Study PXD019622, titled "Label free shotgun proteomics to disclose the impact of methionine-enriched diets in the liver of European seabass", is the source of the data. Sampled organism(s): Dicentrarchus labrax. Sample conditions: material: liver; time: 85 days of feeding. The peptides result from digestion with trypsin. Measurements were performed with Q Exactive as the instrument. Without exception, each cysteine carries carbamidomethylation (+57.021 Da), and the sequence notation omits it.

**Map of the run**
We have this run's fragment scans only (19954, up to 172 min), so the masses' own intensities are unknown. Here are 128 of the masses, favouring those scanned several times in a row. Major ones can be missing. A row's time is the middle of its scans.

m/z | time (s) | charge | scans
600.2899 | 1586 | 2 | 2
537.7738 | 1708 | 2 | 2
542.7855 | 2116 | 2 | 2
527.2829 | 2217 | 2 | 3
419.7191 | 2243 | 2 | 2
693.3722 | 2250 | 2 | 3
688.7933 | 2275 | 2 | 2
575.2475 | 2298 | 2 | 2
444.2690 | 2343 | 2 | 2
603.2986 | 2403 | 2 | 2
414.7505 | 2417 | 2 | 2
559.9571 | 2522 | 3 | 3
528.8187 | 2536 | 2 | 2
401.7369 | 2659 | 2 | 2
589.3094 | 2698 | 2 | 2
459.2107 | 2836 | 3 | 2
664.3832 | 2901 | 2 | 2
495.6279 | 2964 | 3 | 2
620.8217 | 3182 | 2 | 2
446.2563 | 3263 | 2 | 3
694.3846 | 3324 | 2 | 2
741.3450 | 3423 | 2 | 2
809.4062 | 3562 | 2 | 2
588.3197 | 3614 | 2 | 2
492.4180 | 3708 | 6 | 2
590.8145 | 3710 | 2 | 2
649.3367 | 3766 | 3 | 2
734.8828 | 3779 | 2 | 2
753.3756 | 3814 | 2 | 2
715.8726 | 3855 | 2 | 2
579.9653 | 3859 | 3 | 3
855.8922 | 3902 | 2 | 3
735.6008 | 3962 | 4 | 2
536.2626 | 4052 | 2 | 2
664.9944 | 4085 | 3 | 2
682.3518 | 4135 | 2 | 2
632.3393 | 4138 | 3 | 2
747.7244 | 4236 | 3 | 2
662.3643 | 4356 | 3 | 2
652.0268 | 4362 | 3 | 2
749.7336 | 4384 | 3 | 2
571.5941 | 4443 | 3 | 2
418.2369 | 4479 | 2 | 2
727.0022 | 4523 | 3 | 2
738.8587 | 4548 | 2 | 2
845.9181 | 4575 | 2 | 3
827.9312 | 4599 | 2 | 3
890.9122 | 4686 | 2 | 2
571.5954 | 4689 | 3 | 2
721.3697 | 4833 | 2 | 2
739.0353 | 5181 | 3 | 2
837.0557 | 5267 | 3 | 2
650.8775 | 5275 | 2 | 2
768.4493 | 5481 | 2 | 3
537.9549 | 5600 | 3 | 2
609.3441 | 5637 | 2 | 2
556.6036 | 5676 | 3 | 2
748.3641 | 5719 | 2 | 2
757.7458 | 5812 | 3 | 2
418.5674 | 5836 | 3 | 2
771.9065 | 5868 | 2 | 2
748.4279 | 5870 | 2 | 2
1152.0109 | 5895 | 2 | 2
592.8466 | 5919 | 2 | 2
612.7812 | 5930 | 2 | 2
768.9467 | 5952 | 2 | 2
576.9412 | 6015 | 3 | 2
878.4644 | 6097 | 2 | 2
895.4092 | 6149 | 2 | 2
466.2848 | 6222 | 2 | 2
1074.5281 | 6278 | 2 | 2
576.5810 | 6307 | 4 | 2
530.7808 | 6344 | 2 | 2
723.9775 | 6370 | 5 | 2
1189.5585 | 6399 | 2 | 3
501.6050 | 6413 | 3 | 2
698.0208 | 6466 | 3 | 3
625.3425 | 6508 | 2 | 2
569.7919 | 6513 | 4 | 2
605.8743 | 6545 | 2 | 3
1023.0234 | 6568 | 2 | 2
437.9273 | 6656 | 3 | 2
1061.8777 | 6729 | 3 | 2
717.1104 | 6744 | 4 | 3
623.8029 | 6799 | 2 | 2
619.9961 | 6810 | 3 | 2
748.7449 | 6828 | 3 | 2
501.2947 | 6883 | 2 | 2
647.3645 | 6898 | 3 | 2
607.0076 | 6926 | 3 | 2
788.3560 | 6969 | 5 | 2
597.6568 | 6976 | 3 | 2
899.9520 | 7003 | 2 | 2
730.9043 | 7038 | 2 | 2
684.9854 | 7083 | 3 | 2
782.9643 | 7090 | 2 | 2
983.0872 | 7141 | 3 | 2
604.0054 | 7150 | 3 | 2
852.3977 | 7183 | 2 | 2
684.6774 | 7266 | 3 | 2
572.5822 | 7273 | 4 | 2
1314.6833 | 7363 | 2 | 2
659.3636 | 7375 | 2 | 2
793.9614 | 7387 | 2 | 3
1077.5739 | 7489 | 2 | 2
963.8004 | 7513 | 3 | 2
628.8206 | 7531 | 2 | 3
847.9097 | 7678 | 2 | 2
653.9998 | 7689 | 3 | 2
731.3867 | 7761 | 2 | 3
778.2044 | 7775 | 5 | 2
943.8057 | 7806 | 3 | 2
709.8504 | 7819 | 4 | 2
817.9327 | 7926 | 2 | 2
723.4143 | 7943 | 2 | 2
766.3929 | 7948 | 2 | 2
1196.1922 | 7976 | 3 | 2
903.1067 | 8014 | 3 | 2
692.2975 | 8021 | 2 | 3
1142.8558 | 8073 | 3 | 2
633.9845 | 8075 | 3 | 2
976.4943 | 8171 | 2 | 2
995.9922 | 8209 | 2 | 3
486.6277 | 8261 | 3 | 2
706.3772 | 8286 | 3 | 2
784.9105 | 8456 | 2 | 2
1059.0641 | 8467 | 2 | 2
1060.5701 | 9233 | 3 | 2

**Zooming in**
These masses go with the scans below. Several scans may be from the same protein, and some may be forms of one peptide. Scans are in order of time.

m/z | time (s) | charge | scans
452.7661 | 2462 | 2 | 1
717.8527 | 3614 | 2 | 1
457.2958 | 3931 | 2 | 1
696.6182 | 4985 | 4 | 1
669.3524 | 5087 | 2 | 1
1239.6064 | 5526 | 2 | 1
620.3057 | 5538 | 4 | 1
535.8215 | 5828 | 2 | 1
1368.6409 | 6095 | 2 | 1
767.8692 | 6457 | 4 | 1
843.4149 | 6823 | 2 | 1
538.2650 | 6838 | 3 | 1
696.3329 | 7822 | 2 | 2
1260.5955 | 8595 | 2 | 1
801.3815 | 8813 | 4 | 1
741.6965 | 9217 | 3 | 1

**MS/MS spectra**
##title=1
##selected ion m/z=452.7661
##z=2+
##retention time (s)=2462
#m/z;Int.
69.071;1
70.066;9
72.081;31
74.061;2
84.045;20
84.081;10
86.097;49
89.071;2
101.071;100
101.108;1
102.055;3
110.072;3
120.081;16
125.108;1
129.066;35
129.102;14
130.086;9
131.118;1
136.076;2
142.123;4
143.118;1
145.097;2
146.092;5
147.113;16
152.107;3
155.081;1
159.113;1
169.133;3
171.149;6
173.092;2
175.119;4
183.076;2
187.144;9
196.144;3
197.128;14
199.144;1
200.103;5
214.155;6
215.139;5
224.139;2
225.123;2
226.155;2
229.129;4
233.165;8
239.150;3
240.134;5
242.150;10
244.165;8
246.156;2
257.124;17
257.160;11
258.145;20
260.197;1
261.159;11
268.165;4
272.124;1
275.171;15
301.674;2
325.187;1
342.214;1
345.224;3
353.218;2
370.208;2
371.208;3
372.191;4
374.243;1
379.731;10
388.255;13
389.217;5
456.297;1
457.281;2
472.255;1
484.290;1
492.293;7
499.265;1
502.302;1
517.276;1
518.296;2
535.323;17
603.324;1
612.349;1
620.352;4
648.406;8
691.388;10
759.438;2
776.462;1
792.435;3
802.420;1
Rank 1: GAQIFIQK [99%]
Annotated peaks:
ion	m/z
y1	147.113
y2	275.171
y3	388.255
y4	535.323
y4^2	268.165
y5	648.406
y6	776.462
b2	129.066
b3	257.124
b4	370.208
b5	517.276
y1-H2O	129.102
y1-NH3	130.086
y2-H2O	257.160
y2-NH3	258.145
y4-NH3	518.296
y6-NH3	759.438
b5-H2O	499.265
b6-H2O	612.349
a2	101.071
a3	229.129
a4	342.214
int(AQ)	200.103
int(QI-CO)	214.155
int(IF-CO)	233.165
int(QI)	242.150
int(IF)	261.159
int(IFI)	374.243
int(QIF)	389.217
int(QIFI)	502.302
imm. Q-NH3	84.045
imm. K-NH3	84.081
imm. L/I	86.097
imm. K	101.108
imm. F	120.081

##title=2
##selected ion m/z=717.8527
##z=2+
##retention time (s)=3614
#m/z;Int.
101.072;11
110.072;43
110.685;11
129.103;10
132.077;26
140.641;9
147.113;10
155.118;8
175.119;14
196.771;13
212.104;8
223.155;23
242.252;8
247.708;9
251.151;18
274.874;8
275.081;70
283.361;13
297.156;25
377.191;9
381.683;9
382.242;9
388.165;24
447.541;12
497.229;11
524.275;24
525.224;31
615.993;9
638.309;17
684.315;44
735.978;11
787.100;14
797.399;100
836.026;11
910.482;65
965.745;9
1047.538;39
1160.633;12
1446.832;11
Rank 1: NCLHIITMYNR [99%]
Annotated peaks:
ion	m/z
y1	175.119
y5	684.315
y6	797.399
y7	910.482
y8	1047.538
y8^2	524.275
y9	1160.633
b2	275.081
b3	388.165
b4	525.224
b5	638.309
a4	497.229
int(LH-CO)	223.155
int(LH)	251.151
imm. H	110.072

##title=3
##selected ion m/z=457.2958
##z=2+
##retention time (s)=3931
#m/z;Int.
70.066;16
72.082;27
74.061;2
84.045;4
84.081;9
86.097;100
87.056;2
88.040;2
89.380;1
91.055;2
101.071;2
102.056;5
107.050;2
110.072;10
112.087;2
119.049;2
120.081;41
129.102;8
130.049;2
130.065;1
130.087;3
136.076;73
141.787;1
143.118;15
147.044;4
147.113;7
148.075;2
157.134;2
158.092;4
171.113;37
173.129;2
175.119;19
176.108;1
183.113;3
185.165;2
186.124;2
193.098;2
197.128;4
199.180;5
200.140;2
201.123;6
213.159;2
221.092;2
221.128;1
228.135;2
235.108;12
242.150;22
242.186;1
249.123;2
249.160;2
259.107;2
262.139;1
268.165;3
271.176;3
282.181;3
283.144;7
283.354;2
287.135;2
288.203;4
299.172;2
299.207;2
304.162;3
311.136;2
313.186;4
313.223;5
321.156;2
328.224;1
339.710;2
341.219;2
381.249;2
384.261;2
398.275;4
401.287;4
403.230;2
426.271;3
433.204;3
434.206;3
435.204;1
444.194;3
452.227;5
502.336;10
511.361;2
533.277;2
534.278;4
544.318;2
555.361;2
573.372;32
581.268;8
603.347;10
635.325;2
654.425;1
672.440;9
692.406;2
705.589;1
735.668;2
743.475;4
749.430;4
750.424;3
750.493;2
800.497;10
Rank 1: LGAVATLIR [99%]
Annotated peaks:
ion	m/z
y1	175.119
y2	288.203
y3	401.287
y4	502.336
y5	573.372
y6	672.440
y7	743.475
y8	800.497
b2	171.113
b3	242.150
b4	341.219
y1-NH3	158.092
y2-NH3	271.176
y3-NH3	384.261
y5-H2O	555.361
y6-H2O	654.425
a2	143.118
a4	313.223
int(GAV)	228.135
int(GAVA)	299.172
int(TLI)	328.224
imm. V	72.082
imm. T	74.061
imm. L/I	86.097
imm. R-NH3	112.087

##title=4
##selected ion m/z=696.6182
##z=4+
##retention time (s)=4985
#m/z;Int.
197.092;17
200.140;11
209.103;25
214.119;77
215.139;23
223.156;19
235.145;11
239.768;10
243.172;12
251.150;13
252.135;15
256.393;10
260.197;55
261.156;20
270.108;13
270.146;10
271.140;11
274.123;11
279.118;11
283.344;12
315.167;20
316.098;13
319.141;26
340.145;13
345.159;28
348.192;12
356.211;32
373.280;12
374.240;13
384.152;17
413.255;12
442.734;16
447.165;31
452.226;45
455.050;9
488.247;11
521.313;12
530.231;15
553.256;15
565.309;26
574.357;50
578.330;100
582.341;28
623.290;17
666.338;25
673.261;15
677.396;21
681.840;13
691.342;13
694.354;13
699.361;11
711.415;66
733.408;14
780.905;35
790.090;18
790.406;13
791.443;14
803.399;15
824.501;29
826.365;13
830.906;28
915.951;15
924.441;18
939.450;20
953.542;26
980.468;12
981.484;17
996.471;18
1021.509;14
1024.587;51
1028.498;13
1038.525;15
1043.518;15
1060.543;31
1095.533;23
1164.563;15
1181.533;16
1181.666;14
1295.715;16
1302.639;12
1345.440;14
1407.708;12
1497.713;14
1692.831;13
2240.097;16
Rank 1: VNMAHLCIVGSHAVNGVAEIHSNIIK [99%]
Annotated peaks:
ion	m/z
y2	260.197
y3	373.280
y5	574.357
y6	711.415
y6^2	356.211
y7	824.501
y8	953.542
y9	1024.587
y22^3	790.090
b2	214.119
b3	345.159
b5	553.256
b6	666.338
b7	826.365
b8	939.450
b9	1038.525
b10	1095.533
b16^2	830.906
b18^2	915.951
y2-NH3	243.172
b2-NH3	197.092
b11-H2O	1164.563
b20-NH3^2	1028.498
int(VNG)	271.140
int(SNI)	315.167
int(MAH)	340.145
int(IHSN)	452.226

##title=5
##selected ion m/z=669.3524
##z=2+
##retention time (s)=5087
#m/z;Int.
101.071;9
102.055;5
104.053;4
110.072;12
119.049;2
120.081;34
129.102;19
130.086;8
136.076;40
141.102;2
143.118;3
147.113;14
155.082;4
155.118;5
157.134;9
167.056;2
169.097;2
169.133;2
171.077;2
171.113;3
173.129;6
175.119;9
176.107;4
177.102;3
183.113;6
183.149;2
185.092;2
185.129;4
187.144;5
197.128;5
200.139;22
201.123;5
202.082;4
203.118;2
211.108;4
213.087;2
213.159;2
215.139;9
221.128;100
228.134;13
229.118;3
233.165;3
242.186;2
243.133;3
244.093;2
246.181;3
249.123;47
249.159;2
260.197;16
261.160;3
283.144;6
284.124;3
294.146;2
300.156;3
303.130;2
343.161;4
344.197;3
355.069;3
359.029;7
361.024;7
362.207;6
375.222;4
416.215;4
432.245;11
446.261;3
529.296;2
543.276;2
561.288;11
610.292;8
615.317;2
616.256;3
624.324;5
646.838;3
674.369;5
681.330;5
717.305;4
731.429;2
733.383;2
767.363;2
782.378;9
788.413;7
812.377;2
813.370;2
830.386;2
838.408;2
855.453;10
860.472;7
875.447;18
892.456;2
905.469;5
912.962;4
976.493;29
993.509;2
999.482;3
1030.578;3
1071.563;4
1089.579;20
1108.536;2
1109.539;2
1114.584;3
Rank 1: TFLTSNIEGDIK [99%]
Annotated peaks:
ion	m/z
y1	147.113
y2	260.197
y3	375.222
y4	432.245
y5	561.288
y6	674.369
y7	788.413
y8	875.447
y9	976.493
y10	1089.579
b2	249.123
b3	362.207
y1-H2O	129.102
y1-NH3	130.086
y2-H2O	242.186
y5-H2O	543.276
y10-H2O	1071.563
b3-H2O	344.197
a2	221.128
int(LT-CO)	187.144
int(LT-H2O)	197.128
int(NI-CO)	200.139
int(DI-CO)	201.123
int(SN)	202.082
int(LT)	215.139
int(NI)	228.134
int(DI)	229.118
int(FL-CO)	233.165
int(IE)	243.133
int(FL)	261.160
int(IEG)	300.156
int(TSN)	303.130
int(LTSN)	416.215
imm. E	102.055
imm. F	120.081

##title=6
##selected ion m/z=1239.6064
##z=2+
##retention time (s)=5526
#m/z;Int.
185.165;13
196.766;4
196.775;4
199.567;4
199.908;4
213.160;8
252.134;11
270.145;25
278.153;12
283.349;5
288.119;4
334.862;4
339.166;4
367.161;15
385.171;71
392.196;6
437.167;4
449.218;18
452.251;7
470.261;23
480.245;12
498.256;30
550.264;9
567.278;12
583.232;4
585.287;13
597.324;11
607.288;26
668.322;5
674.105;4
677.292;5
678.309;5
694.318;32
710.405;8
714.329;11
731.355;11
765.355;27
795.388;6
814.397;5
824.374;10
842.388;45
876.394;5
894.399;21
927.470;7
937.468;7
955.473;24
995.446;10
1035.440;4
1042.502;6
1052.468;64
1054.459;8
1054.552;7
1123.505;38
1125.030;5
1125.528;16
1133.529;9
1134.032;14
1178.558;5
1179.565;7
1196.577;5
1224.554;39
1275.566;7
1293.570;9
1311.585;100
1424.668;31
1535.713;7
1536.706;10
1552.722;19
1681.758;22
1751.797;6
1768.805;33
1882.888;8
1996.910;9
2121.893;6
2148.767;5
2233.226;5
Rank 1: VIPATDLSEQISTAGTEASGTGNMK [99%]
Annotated peaks:
ion	m/z
y2	278.153
y3	392.196
y4	449.218
y5	550.264
y6	607.288
y7	694.318
y8	765.355
y9	894.399
y10	995.446
y11	1052.468
y12	1123.505
y13	1224.554
y14	1311.585
y15	1424.668
y16	1552.722
y17	1681.758
y18	1768.805
y20	1996.910
y23^2	1133.529
b2	213.160
b6	597.324
b7	710.405
y7-NH3	677.292
y9-H2O	876.394
y11-NH3	1035.440
y14-H2O	1293.570
y16-NH3	1535.713
a2	185.165
int(PAT-H2O)	252.134
int(PAT)	270.145
int(ATD)	288.119
int(PATD)	385.171
int(PATDL)	498.256
int(PATDLS)	585.287
y23^2 13C	1134.032
y16-NH3 13C	1536.706

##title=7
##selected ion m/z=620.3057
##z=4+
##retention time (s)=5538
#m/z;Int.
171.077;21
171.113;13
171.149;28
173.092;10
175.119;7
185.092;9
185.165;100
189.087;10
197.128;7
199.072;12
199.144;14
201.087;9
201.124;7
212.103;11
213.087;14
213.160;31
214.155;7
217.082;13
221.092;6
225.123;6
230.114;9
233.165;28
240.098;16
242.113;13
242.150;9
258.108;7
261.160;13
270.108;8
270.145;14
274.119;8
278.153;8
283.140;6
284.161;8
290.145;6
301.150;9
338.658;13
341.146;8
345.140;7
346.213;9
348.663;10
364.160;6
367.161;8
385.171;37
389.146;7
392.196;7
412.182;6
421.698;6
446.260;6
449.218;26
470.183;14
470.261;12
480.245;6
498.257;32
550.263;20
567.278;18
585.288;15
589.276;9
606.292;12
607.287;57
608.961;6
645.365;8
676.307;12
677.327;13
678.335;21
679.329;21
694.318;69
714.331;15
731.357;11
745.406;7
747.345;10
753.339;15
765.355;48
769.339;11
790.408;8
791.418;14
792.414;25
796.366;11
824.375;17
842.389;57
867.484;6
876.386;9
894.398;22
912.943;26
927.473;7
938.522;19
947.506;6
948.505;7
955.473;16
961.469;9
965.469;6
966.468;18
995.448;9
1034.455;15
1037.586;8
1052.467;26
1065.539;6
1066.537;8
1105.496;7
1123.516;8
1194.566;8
The same neutral mass as scan 6, in a different charge state and at about the same time. Shared peaks include scan 6's y4, y5, y6, y7, y8, y9, y10 and y11.
Rank 1: VIPATDLSEQISTAGTEASGTGNMK [99%]
Annotated peaks:
ion	m/z
y2	278.153
y3	392.196
y4	449.218
y5	550.263
y6	607.287
y7	694.318
y8	765.355
y9	894.398
y10	995.448
y11	1052.467
b2	213.160
y6-H2O	589.276
y7-H2O	676.307
y7-H2O^2	338.658
y8-H2O	747.345
y9-H2O	876.386
y11-H2O	1034.455
y12-H2O	1105.496
a2	185.165
int(TAG-H2O)	212.103
int(TAG)	230.114
int(PAT)	270.145
int(SEQ)	345.140
int(PATD)	385.171
int(PATDL)	498.257
int(PATDLS)	585.288

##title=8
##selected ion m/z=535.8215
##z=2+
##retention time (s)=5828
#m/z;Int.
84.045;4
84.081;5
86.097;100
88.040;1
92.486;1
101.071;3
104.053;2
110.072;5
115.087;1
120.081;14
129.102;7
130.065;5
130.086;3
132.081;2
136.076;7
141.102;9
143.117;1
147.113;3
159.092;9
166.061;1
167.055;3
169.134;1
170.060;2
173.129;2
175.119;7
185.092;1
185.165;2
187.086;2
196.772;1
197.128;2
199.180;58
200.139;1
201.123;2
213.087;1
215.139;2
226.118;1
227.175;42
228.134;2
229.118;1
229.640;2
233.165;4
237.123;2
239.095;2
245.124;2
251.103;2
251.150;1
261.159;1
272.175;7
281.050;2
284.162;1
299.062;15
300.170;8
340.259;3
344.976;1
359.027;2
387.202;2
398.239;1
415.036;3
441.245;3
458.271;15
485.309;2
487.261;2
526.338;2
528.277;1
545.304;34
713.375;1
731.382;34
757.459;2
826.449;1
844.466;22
Rank 1: LIIWSPVSR [99%]
Annotated peaks:
ion	m/z
y1	175.119
y4	458.271
y4^2	229.640
y5	545.304
y6	731.382
y7	844.466
b2	227.175
b3	340.259
b4	526.338
y2-NH3	245.124
y4-NH3	441.245
y5-NH3	528.277
y6-H2O	713.375
y7-H2O	826.449
a2	199.180
int(PV-CO)	169.134
int(SP)	185.092
int(PV)	197.128
int(IW-CO)	272.175
int(SPV)	284.162
int(IW)	300.170
int(IWS)	387.202
imm. L/I	86.097
imm. W	159.092

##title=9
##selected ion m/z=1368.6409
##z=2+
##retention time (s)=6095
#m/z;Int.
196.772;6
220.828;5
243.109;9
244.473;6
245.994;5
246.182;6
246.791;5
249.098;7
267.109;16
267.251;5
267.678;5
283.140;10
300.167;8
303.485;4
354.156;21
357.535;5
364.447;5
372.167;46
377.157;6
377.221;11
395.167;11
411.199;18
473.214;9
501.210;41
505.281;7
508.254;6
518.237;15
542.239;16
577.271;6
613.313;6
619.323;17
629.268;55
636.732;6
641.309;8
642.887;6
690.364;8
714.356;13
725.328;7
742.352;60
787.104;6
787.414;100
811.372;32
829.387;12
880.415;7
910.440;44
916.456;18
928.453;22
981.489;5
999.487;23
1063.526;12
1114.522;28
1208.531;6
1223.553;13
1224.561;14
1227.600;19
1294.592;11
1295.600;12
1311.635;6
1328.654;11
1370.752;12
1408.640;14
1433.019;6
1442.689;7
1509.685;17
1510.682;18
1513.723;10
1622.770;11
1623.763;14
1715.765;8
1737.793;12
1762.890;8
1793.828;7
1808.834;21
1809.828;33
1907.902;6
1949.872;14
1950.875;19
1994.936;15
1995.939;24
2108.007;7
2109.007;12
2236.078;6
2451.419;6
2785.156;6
Rank 1: AYHEQLSVADITNACFEPANQMVK [99%]
Annotated peaks:
ion	m/z
y2	246.182
y3	377.221
y4	505.281
y5	619.323
y6	690.364
y7	787.414
y8	916.456
y9	1063.526
y10	1223.553
y11	1294.592
y12	1408.640
y13	1509.685
y14	1622.770
y15	1737.793
y16	1808.834
y17	1907.902
y18	1994.936
y19	2108.007
y20	2236.078
b3	372.167
b4	501.210
b5	629.268
b6	742.352
b7	829.387
b8	928.453
b9	999.487
b10	1114.522
b11	1227.600
b12	1328.654
b13	1442.689
b14	1513.723
b17	1949.872
b23^2	1295.600
b3-H2O	354.156
b6-NH3	725.328
b7-H2O	811.372
b8-H2O	910.440
a4	473.214
a6	714.356
int(NQ)	243.109
int(HE-H2O)	249.098
int(HE)	267.109
int(PAN)	283.140
int(HEQ-H2O)	377.157
int(HEQ)	395.167
int(PANQ)	411.199
int(HEQL)	508.254
int(PANQM)	542.239
int(PANQMV)	641.309
y10 13C	1224.561
y13 13C	1510.682
y14 13C	1623.763
y16 13C	1809.828
b17 13C	1950.875
y18 13C	1995.939
y19 13C	2109.007

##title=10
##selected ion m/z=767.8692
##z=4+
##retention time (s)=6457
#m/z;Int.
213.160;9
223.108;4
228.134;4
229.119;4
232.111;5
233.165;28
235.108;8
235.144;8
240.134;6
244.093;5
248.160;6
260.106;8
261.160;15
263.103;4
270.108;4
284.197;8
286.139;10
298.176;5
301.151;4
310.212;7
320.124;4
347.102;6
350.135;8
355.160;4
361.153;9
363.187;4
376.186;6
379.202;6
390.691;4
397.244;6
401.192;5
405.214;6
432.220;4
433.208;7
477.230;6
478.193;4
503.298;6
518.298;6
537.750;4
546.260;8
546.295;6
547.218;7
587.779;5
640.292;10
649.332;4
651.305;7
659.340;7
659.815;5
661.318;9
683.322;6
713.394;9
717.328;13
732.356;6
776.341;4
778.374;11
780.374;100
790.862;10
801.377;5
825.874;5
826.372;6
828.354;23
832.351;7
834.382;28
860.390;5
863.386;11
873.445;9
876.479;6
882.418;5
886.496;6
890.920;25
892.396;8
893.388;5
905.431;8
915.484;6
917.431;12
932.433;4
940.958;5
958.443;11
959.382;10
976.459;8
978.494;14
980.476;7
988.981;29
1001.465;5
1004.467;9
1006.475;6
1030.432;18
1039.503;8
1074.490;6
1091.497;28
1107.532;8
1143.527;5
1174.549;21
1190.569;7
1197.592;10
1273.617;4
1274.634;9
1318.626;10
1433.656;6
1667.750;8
Rank 1: IFDGIDACVTPVLSFDQVSSHPHNQER [99%]
Annotated peaks:
ion	m/z
y3	432.220
y4	546.260
y5	683.322
y6	780.374
y6^2	390.691
y7	917.431
y8	1004.467
y9	1091.497
y10	1190.569
y11	1318.626
y11^2	659.815
y12	1433.656
y12^2	717.328
y13^2	790.862
y14	1667.750
y14^2	834.382
y15^2	890.920
y17^2	988.981
y18^2	1039.503
b2	261.160
b3	376.186
b4	433.208
b5	546.295
b6	661.318
b7	732.356
y11-NH3^2	651.305
y14-NH3^2	825.874
y17-NH3^2	980.476
b10-H2O	1074.490
a2	233.165
a4	405.214
a5	518.298
int(VL)	213.160
int(QV)	228.134
int(ID)	229.119
int(CV-CO)	232.111
int(SF)	235.108
int(DQ)	244.093
int(CV)	260.106
int(FD)	263.103
int(DGI)	286.139
int(VTP)	298.176
int(PVL)	310.212
int(FDG)	320.124
int(DAC)	347.102
int(SFD)	350.135
int(CVT)	361.153
int(VTPV)	397.244
int(SFDQ)	478.193
int(PVLSFD)	659.340
y14-NH3^2 13C	826.372

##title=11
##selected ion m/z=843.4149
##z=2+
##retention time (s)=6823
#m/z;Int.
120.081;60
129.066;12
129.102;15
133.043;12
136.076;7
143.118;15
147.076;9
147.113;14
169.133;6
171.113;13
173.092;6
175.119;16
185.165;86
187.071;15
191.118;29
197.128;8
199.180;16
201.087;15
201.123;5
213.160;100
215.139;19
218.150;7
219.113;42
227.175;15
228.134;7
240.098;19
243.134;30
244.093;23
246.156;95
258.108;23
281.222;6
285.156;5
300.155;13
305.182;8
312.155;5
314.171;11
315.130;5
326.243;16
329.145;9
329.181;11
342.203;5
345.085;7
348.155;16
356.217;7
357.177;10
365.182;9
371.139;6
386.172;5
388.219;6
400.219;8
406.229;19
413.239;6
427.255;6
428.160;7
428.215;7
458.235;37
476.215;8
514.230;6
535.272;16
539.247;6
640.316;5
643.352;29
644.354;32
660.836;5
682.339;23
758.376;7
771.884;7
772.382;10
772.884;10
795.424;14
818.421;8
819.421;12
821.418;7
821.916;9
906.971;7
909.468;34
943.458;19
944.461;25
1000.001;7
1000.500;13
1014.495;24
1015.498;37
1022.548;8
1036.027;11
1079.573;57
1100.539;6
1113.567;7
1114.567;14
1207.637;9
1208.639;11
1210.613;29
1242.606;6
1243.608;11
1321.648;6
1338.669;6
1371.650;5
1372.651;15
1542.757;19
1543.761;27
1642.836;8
Rank 1: FAEQMGINLFETSAK [99%]
Annotated peaks:
ion	m/z
y1	147.113
y2	218.150
y3	305.182
y4	406.229
y5	535.272
y6	682.339
y7	795.424
y8	909.468
y9	1022.548
y10	1079.573
y11	1210.613
y12	1338.669
b2	219.113
b3	348.155
b4	476.215
y1-H2O	129.102
y2-NH3	201.123
y4-H2O	388.219
y12-NH3	1321.648
y12-H2O^2	660.836
a2	191.118
int(GIN)	285.156
int(AEQ)	329.145
imm. F	120.081

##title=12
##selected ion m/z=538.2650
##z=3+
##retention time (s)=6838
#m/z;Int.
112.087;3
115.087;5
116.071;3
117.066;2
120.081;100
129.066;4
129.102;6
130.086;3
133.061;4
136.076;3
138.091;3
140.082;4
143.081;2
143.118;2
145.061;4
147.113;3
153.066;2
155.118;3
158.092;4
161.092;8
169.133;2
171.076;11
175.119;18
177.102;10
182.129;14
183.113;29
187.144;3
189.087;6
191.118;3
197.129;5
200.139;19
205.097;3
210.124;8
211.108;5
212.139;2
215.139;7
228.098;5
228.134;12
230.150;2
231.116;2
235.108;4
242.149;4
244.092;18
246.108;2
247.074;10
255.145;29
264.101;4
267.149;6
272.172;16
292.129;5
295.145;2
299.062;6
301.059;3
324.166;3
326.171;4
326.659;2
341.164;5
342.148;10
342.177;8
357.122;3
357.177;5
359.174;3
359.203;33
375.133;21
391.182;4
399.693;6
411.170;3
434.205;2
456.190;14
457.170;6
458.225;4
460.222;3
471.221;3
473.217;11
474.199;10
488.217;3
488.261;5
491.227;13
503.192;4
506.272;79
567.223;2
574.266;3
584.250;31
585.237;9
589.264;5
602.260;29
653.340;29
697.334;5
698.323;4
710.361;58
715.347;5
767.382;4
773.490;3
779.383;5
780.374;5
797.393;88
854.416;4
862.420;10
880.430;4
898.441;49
Rank 1: QVMDQITSGFFSPR [99%]
Annotated peaks:
ion	m/z
y1	175.119
y2	272.172
y3	359.203
y4	506.272
y5	653.340
y6	710.361
y7	797.393
y8	898.441
b2	228.134
b3	359.174
b4	474.199
b5	602.260
b6	715.347
y1-NH3	158.092
y2-NH3	255.145
y3-NH3	342.177
y4-H2O	488.261
y7-H2O	779.383
y7-NH3	780.374
y8-H2O	880.430
b2-H2O	210.124
b2-NH3	211.108
b3-H2O	341.164
b3-NH3	342.148
b4-H2O	456.190
b4-NH3	457.170
b5-H2O	584.250
b5-NH3	585.237
b6-H2O	697.334
b6-NH3	698.323
a2	200.139
a5	574.266
int(SG-CO)	117.066
int(SG)	145.061
int(TS-CO)	161.092
int(TS-H2O)	171.076
int(GF-CO)	177.102
int(IT-CO)	187.144
int(TS)	189.087
int(IT-H2O)	197.129
int(GF)	205.097
int(IT)	215.139
int(TSG-H2O)	228.098
int(VM)	231.116
int(FS)	235.108
int(QI)	242.149
int(DQ)	244.092
int(TSG)	246.108
int(MD)	247.074
int(FF-CO)	267.149
int(SGF)	292.129
int(FF)	295.145
int(DQI)	357.177
int(MDQ)	375.133
int(DQIT)	458.225
int(MDQI)	488.217
imm. R-NH3	112.087
imm. F	120.081

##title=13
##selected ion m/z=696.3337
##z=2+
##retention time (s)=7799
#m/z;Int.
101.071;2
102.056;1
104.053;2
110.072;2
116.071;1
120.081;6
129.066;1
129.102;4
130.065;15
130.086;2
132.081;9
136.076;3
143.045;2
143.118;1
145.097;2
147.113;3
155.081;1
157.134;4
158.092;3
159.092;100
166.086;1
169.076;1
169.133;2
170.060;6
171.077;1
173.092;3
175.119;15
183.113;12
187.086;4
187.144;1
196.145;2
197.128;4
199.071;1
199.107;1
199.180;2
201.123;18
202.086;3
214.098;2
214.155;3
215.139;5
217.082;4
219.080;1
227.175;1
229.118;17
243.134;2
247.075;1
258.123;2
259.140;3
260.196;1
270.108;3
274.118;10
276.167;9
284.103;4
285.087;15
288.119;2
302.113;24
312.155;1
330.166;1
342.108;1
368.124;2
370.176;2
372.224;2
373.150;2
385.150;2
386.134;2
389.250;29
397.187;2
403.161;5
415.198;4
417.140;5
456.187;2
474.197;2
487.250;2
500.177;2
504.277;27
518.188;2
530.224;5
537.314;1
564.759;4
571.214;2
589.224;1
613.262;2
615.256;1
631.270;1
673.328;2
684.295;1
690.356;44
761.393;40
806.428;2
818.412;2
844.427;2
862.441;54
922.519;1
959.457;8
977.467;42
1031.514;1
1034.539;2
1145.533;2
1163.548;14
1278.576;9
Rank 1: LDWDTAWDLTR [99%]
Annotated peaks:
ion	m/z
y1	175.119
y2	276.167
y3	389.250
y4	504.277
y5	690.356
y6	761.393
y7	862.441
y8	977.467
y9	1163.548
y10	1278.576
b2	229.118
b3	415.198
b4	530.224
b5	631.270
y1-NH3	158.092
y2-NH3	259.140
y3-NH3	372.224
y4-NH3	487.250
y5-NH3	673.328
y7-H2O	844.427
y8-H2O	959.457
y9-H2O	1145.533
b3-H2O	397.187
b5-H2O	613.262
b6-H2O	684.295
a2	201.123
int(TA-CO)	145.097
int(TA-H2O)	155.081
int(TA)	173.092
int(LT-CO)	187.144
int(LT-H2O)	197.128
int(DT-H2O)	199.071
int(LT)	215.139
int(DT)	217.082
int(AW)	258.123
int(DTA-H2O)	270.108
int(DW-CO)	274.118
int(DTA)	288.119
int(DW)	302.113
int(DLT-H2O)	312.155
int(DLT)	330.166
int(AWD)	373.150
int(WDT-H2O)	385.150
int(WDT)	403.161
int(DWD)	417.140
int(WDTA)	474.197
int(DWDT)	518.188
imm. W	159.092

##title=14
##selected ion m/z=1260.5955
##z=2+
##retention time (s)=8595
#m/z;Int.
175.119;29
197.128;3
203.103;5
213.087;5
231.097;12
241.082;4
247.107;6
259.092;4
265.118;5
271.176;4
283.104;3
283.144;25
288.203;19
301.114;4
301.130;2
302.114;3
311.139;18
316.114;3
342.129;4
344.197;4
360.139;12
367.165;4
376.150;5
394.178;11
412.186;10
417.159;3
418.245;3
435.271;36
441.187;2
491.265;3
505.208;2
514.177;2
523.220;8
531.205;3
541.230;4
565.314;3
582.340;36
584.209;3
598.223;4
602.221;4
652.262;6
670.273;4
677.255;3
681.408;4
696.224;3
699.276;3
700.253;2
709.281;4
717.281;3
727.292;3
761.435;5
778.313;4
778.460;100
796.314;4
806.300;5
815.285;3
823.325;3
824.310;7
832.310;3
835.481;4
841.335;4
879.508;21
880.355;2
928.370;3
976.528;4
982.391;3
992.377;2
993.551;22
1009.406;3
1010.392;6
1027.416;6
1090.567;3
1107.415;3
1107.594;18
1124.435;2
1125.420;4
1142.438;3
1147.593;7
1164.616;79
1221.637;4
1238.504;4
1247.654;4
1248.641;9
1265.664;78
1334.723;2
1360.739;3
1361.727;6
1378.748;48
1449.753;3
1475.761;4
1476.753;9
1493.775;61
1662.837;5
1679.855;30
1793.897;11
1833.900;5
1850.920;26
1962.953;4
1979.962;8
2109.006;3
Rank 1: FYTEEGNWDLTGNNTPVFFIR [99%]
Annotated peaks:
ion	m/z
y1	175.119
y2	288.203
y3	435.271
y4	582.340
y5	681.408
y6	778.460
y7	879.508
y8	993.551
y9	1107.594
y10	1164.616
y11	1265.664
y12	1378.748
y13	1493.775
y14	1679.855
y15	1793.897
y16	1850.920
y17	1979.962
y18	2109.006
b2	311.139
b3	412.186
b4	541.230
b5	670.273
b6	727.292
b7	841.335
b8	1027.416
b9	1142.438
y2-NH3	271.176
y3-NH3	418.245
y4-NH3	565.314
y6-NH3	761.435
y8-NH3	976.528
y9-NH3	1090.567
y10-NH3	1147.593
y11-H2O	1247.654
y11-NH3	1248.641
y12-H2O	1360.739
y12-NH3	1361.727
y13-H2O	1475.761
y13-NH3	1476.753
y14-NH3	1662.837
y16-NH3	1833.900
b3-H2O	394.178
b4-H2O	523.220
b5-H2O	652.262
b6-H2O	709.281
b7-H2O	823.325
b7-NH3	824.310
b8-H2O	1009.406
b8-NH3	1010.392
b9-H2O	1124.435
b9-NH3	1125.420
b10-NH3	1238.504
a2	283.144
int(PV)	197.128
int(TE-CO)	203.103
int(TE-H2O)	213.087
int(TE)	231.097
int(EE-H2O)	241.082
int(YT-H2O)	247.107
int(EE)	259.092
int(YT)	265.118
int(EGN-H2O)	283.104
int(EGN)	301.114
int(NW)	301.130
int(WD)	302.114
int(EEG)	316.114
int(TEE-H2O)	342.129
int(PVF)	344.197
int(TEE)	360.139
int(TEEG)	417.159
int(PVFF)	491.265

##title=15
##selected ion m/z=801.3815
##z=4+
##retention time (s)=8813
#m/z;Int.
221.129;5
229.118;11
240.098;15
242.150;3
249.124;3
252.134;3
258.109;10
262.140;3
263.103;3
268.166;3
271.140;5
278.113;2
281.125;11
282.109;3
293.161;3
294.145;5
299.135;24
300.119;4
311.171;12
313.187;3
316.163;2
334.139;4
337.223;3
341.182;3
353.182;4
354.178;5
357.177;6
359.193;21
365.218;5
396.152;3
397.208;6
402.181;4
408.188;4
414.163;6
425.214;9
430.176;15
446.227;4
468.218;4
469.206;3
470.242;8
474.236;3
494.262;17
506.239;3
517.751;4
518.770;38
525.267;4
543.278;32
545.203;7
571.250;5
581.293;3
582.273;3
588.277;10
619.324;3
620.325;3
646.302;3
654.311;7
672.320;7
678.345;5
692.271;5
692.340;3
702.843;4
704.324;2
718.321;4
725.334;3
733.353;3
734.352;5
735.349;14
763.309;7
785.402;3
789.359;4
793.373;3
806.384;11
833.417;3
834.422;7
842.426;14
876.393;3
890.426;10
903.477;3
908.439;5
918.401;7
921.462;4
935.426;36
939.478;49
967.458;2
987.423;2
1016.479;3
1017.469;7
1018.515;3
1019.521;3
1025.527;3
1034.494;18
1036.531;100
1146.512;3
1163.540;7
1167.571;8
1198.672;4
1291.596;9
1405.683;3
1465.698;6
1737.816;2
Rank 1: NPVNYFAEVEQLAFDPSNMPPGIEPSPDK [99%]
Annotated peaks:
ion	m/z
y2	262.140
y3	359.193
y4	446.227
y5	543.278
y6	672.320
y7	785.402
y8	842.426
y9	939.478
y9^2	470.242
y10	1036.531
y10^2	518.770
y11	1167.571
y14	1465.698
y14^2	733.353
b3	311.171
b4	425.214
b5	588.277
b6	735.349
b7	806.384
b8	935.426
b9	1034.494
b10	1163.540
b11	1291.596
b15	1737.816
y3-H2O	341.182
y5-H2O	525.267
y6-H2O	654.311
y9-H2O	921.462
y10-H2O	1018.515
b3-H2O	293.161
b3-NH3	294.145
b4-NH3	408.188
b5-NH3	571.250
b6-NH3	718.321
b7-NH3	789.359
b8-NH3	918.401
b9-H2O	1016.479
b9-NH3	1017.469
b10-NH3	1146.512
int(EV)	229.118
int(EQ-H2O)	240.098
int(QL)	242.150
int(PPG)	252.134
int(EQ)	258.109
int(FD)	263.103
int(PGI)	268.166
int(NY)	278.113
int(PSN-H2O)	281.125
int(DPS-H2O)	282.109
int(PSN)	299.135
int(DPS)	300.119
int(QLA)	313.187
int(AFD)	334.139
int(VEQ)	357.177
int(PPGI)	365.218
int(PGIE)	397.208
int(DPSN)	414.163
int(PSNM)	430.176
int(PVNY)	474.236
int(PPGIE)	494.262
int(PGIEPS)	581.293
int(PVNYFA)	692.340
y10-H2O 13C	1019.521

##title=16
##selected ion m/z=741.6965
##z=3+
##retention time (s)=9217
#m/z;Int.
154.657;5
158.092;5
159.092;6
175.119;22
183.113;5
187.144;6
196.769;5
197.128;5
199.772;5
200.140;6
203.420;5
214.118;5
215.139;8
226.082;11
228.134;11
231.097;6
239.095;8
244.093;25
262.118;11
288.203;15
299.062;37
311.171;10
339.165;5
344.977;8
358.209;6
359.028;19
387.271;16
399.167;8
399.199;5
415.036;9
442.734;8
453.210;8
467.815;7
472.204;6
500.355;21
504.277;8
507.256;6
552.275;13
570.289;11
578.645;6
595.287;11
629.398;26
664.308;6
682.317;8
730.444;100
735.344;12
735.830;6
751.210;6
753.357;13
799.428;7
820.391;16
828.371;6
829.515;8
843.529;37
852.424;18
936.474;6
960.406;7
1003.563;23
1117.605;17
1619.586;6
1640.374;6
Rank 1: ENINVEEMFNCITELVLR [99%]
Annotated peaks:
ion	m/z
y1	175.119
y2	288.203
y3	387.271
y4	500.355
y5	629.398
y6	730.444
y7	843.529
y8	1003.563
y9	1117.605
b2	244.093
b5	570.289
b7	828.371
y1-NH3	158.092
b2-H2O	226.082
b3-H2O	339.165
b4-H2O	453.210
b5-H2O	552.275
int(IT-CO)	187.144
int(IT-H2O)	197.128
int(NI-CO)	200.140
int(NV)	214.118
int(IT)	215.139
int(NI)	228.134
int(TE)	231.097
int(FN)	262.118
int(NVEE)	472.204

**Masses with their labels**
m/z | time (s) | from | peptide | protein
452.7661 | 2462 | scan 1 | GAQIFIQK | cat
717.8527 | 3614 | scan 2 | NCLHIITMYNR | pygl
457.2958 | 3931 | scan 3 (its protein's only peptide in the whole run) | LGAVATLIR | Carboxypeptidase Q (A0A8P4KGH4) (rests on one peptide)
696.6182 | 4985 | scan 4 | VNMAHLCIVGSHAVNGVAEIHSNIIK | pygl
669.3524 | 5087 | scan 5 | TFLTSNIEGDIK | Glutathione peroxidase (A0A8P4G275)
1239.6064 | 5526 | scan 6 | VIPATDLSEQISTAGTEASGTGNMK | pygl
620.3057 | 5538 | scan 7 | VIPATDLSEQISTAGTEASGTGNMK | pygl
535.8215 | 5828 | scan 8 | LIIWSPVSR | Glutathione peroxidase (A0A8P4G275)
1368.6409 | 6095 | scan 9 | AYHEQLSVADITNACFEPANQMVK | Tubulin alpha chain (A0A8P4KJH2)
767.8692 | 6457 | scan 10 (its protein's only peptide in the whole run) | IFDGIDACVTPVLSFDQVSSHPHNQER | amacr (rests on one peptide)
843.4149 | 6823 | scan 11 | FAEQMGINLFETSAK | Ras-related protein Rab-35 (A0A8C4NHX9)
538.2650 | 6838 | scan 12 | QVMDQITSGFFSPR | pygl
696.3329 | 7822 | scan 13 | LDWDTAWDLTR | pygl
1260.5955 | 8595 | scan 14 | FYTEEGNWDLTGNNTPVFFIR | cat
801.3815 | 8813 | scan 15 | NPVNYFAEVEQLAFDPSNMPPGIEPSPDK | cat
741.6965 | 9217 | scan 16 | ENINVEEMFNCITELVLR | Ras-related protein Rab-35 (A0A8C4NHX9)

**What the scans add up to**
- Scans 1, 14 and 15: 3 peptides of Catalase (cat, A0A8C4IF59). These scans cover residues 136-156, 321-349 and 469-476 of its 527 residues.
- Scans 2, 4, 6, 7, 12 and 13: 5 peptides of Alpha-1,4 glucan phosphorylase (pygl, A0A8C4IMS3). These scans cover residues 397-407, 477-502, 617-627, 694-718 and 778-791 of its 892 residues.
- Scans 5 and 8: 2 peptides of Glutathione peroxidase (A0A8P4G275). These scans cover residues 91-99 and 124-135 of its 142 residues.
- Scans 11 and 16: 2 peptides of Ras-related protein Rab-35 (A0A8C4NHX9). These scans cover residues 260-292 of its 323 residues.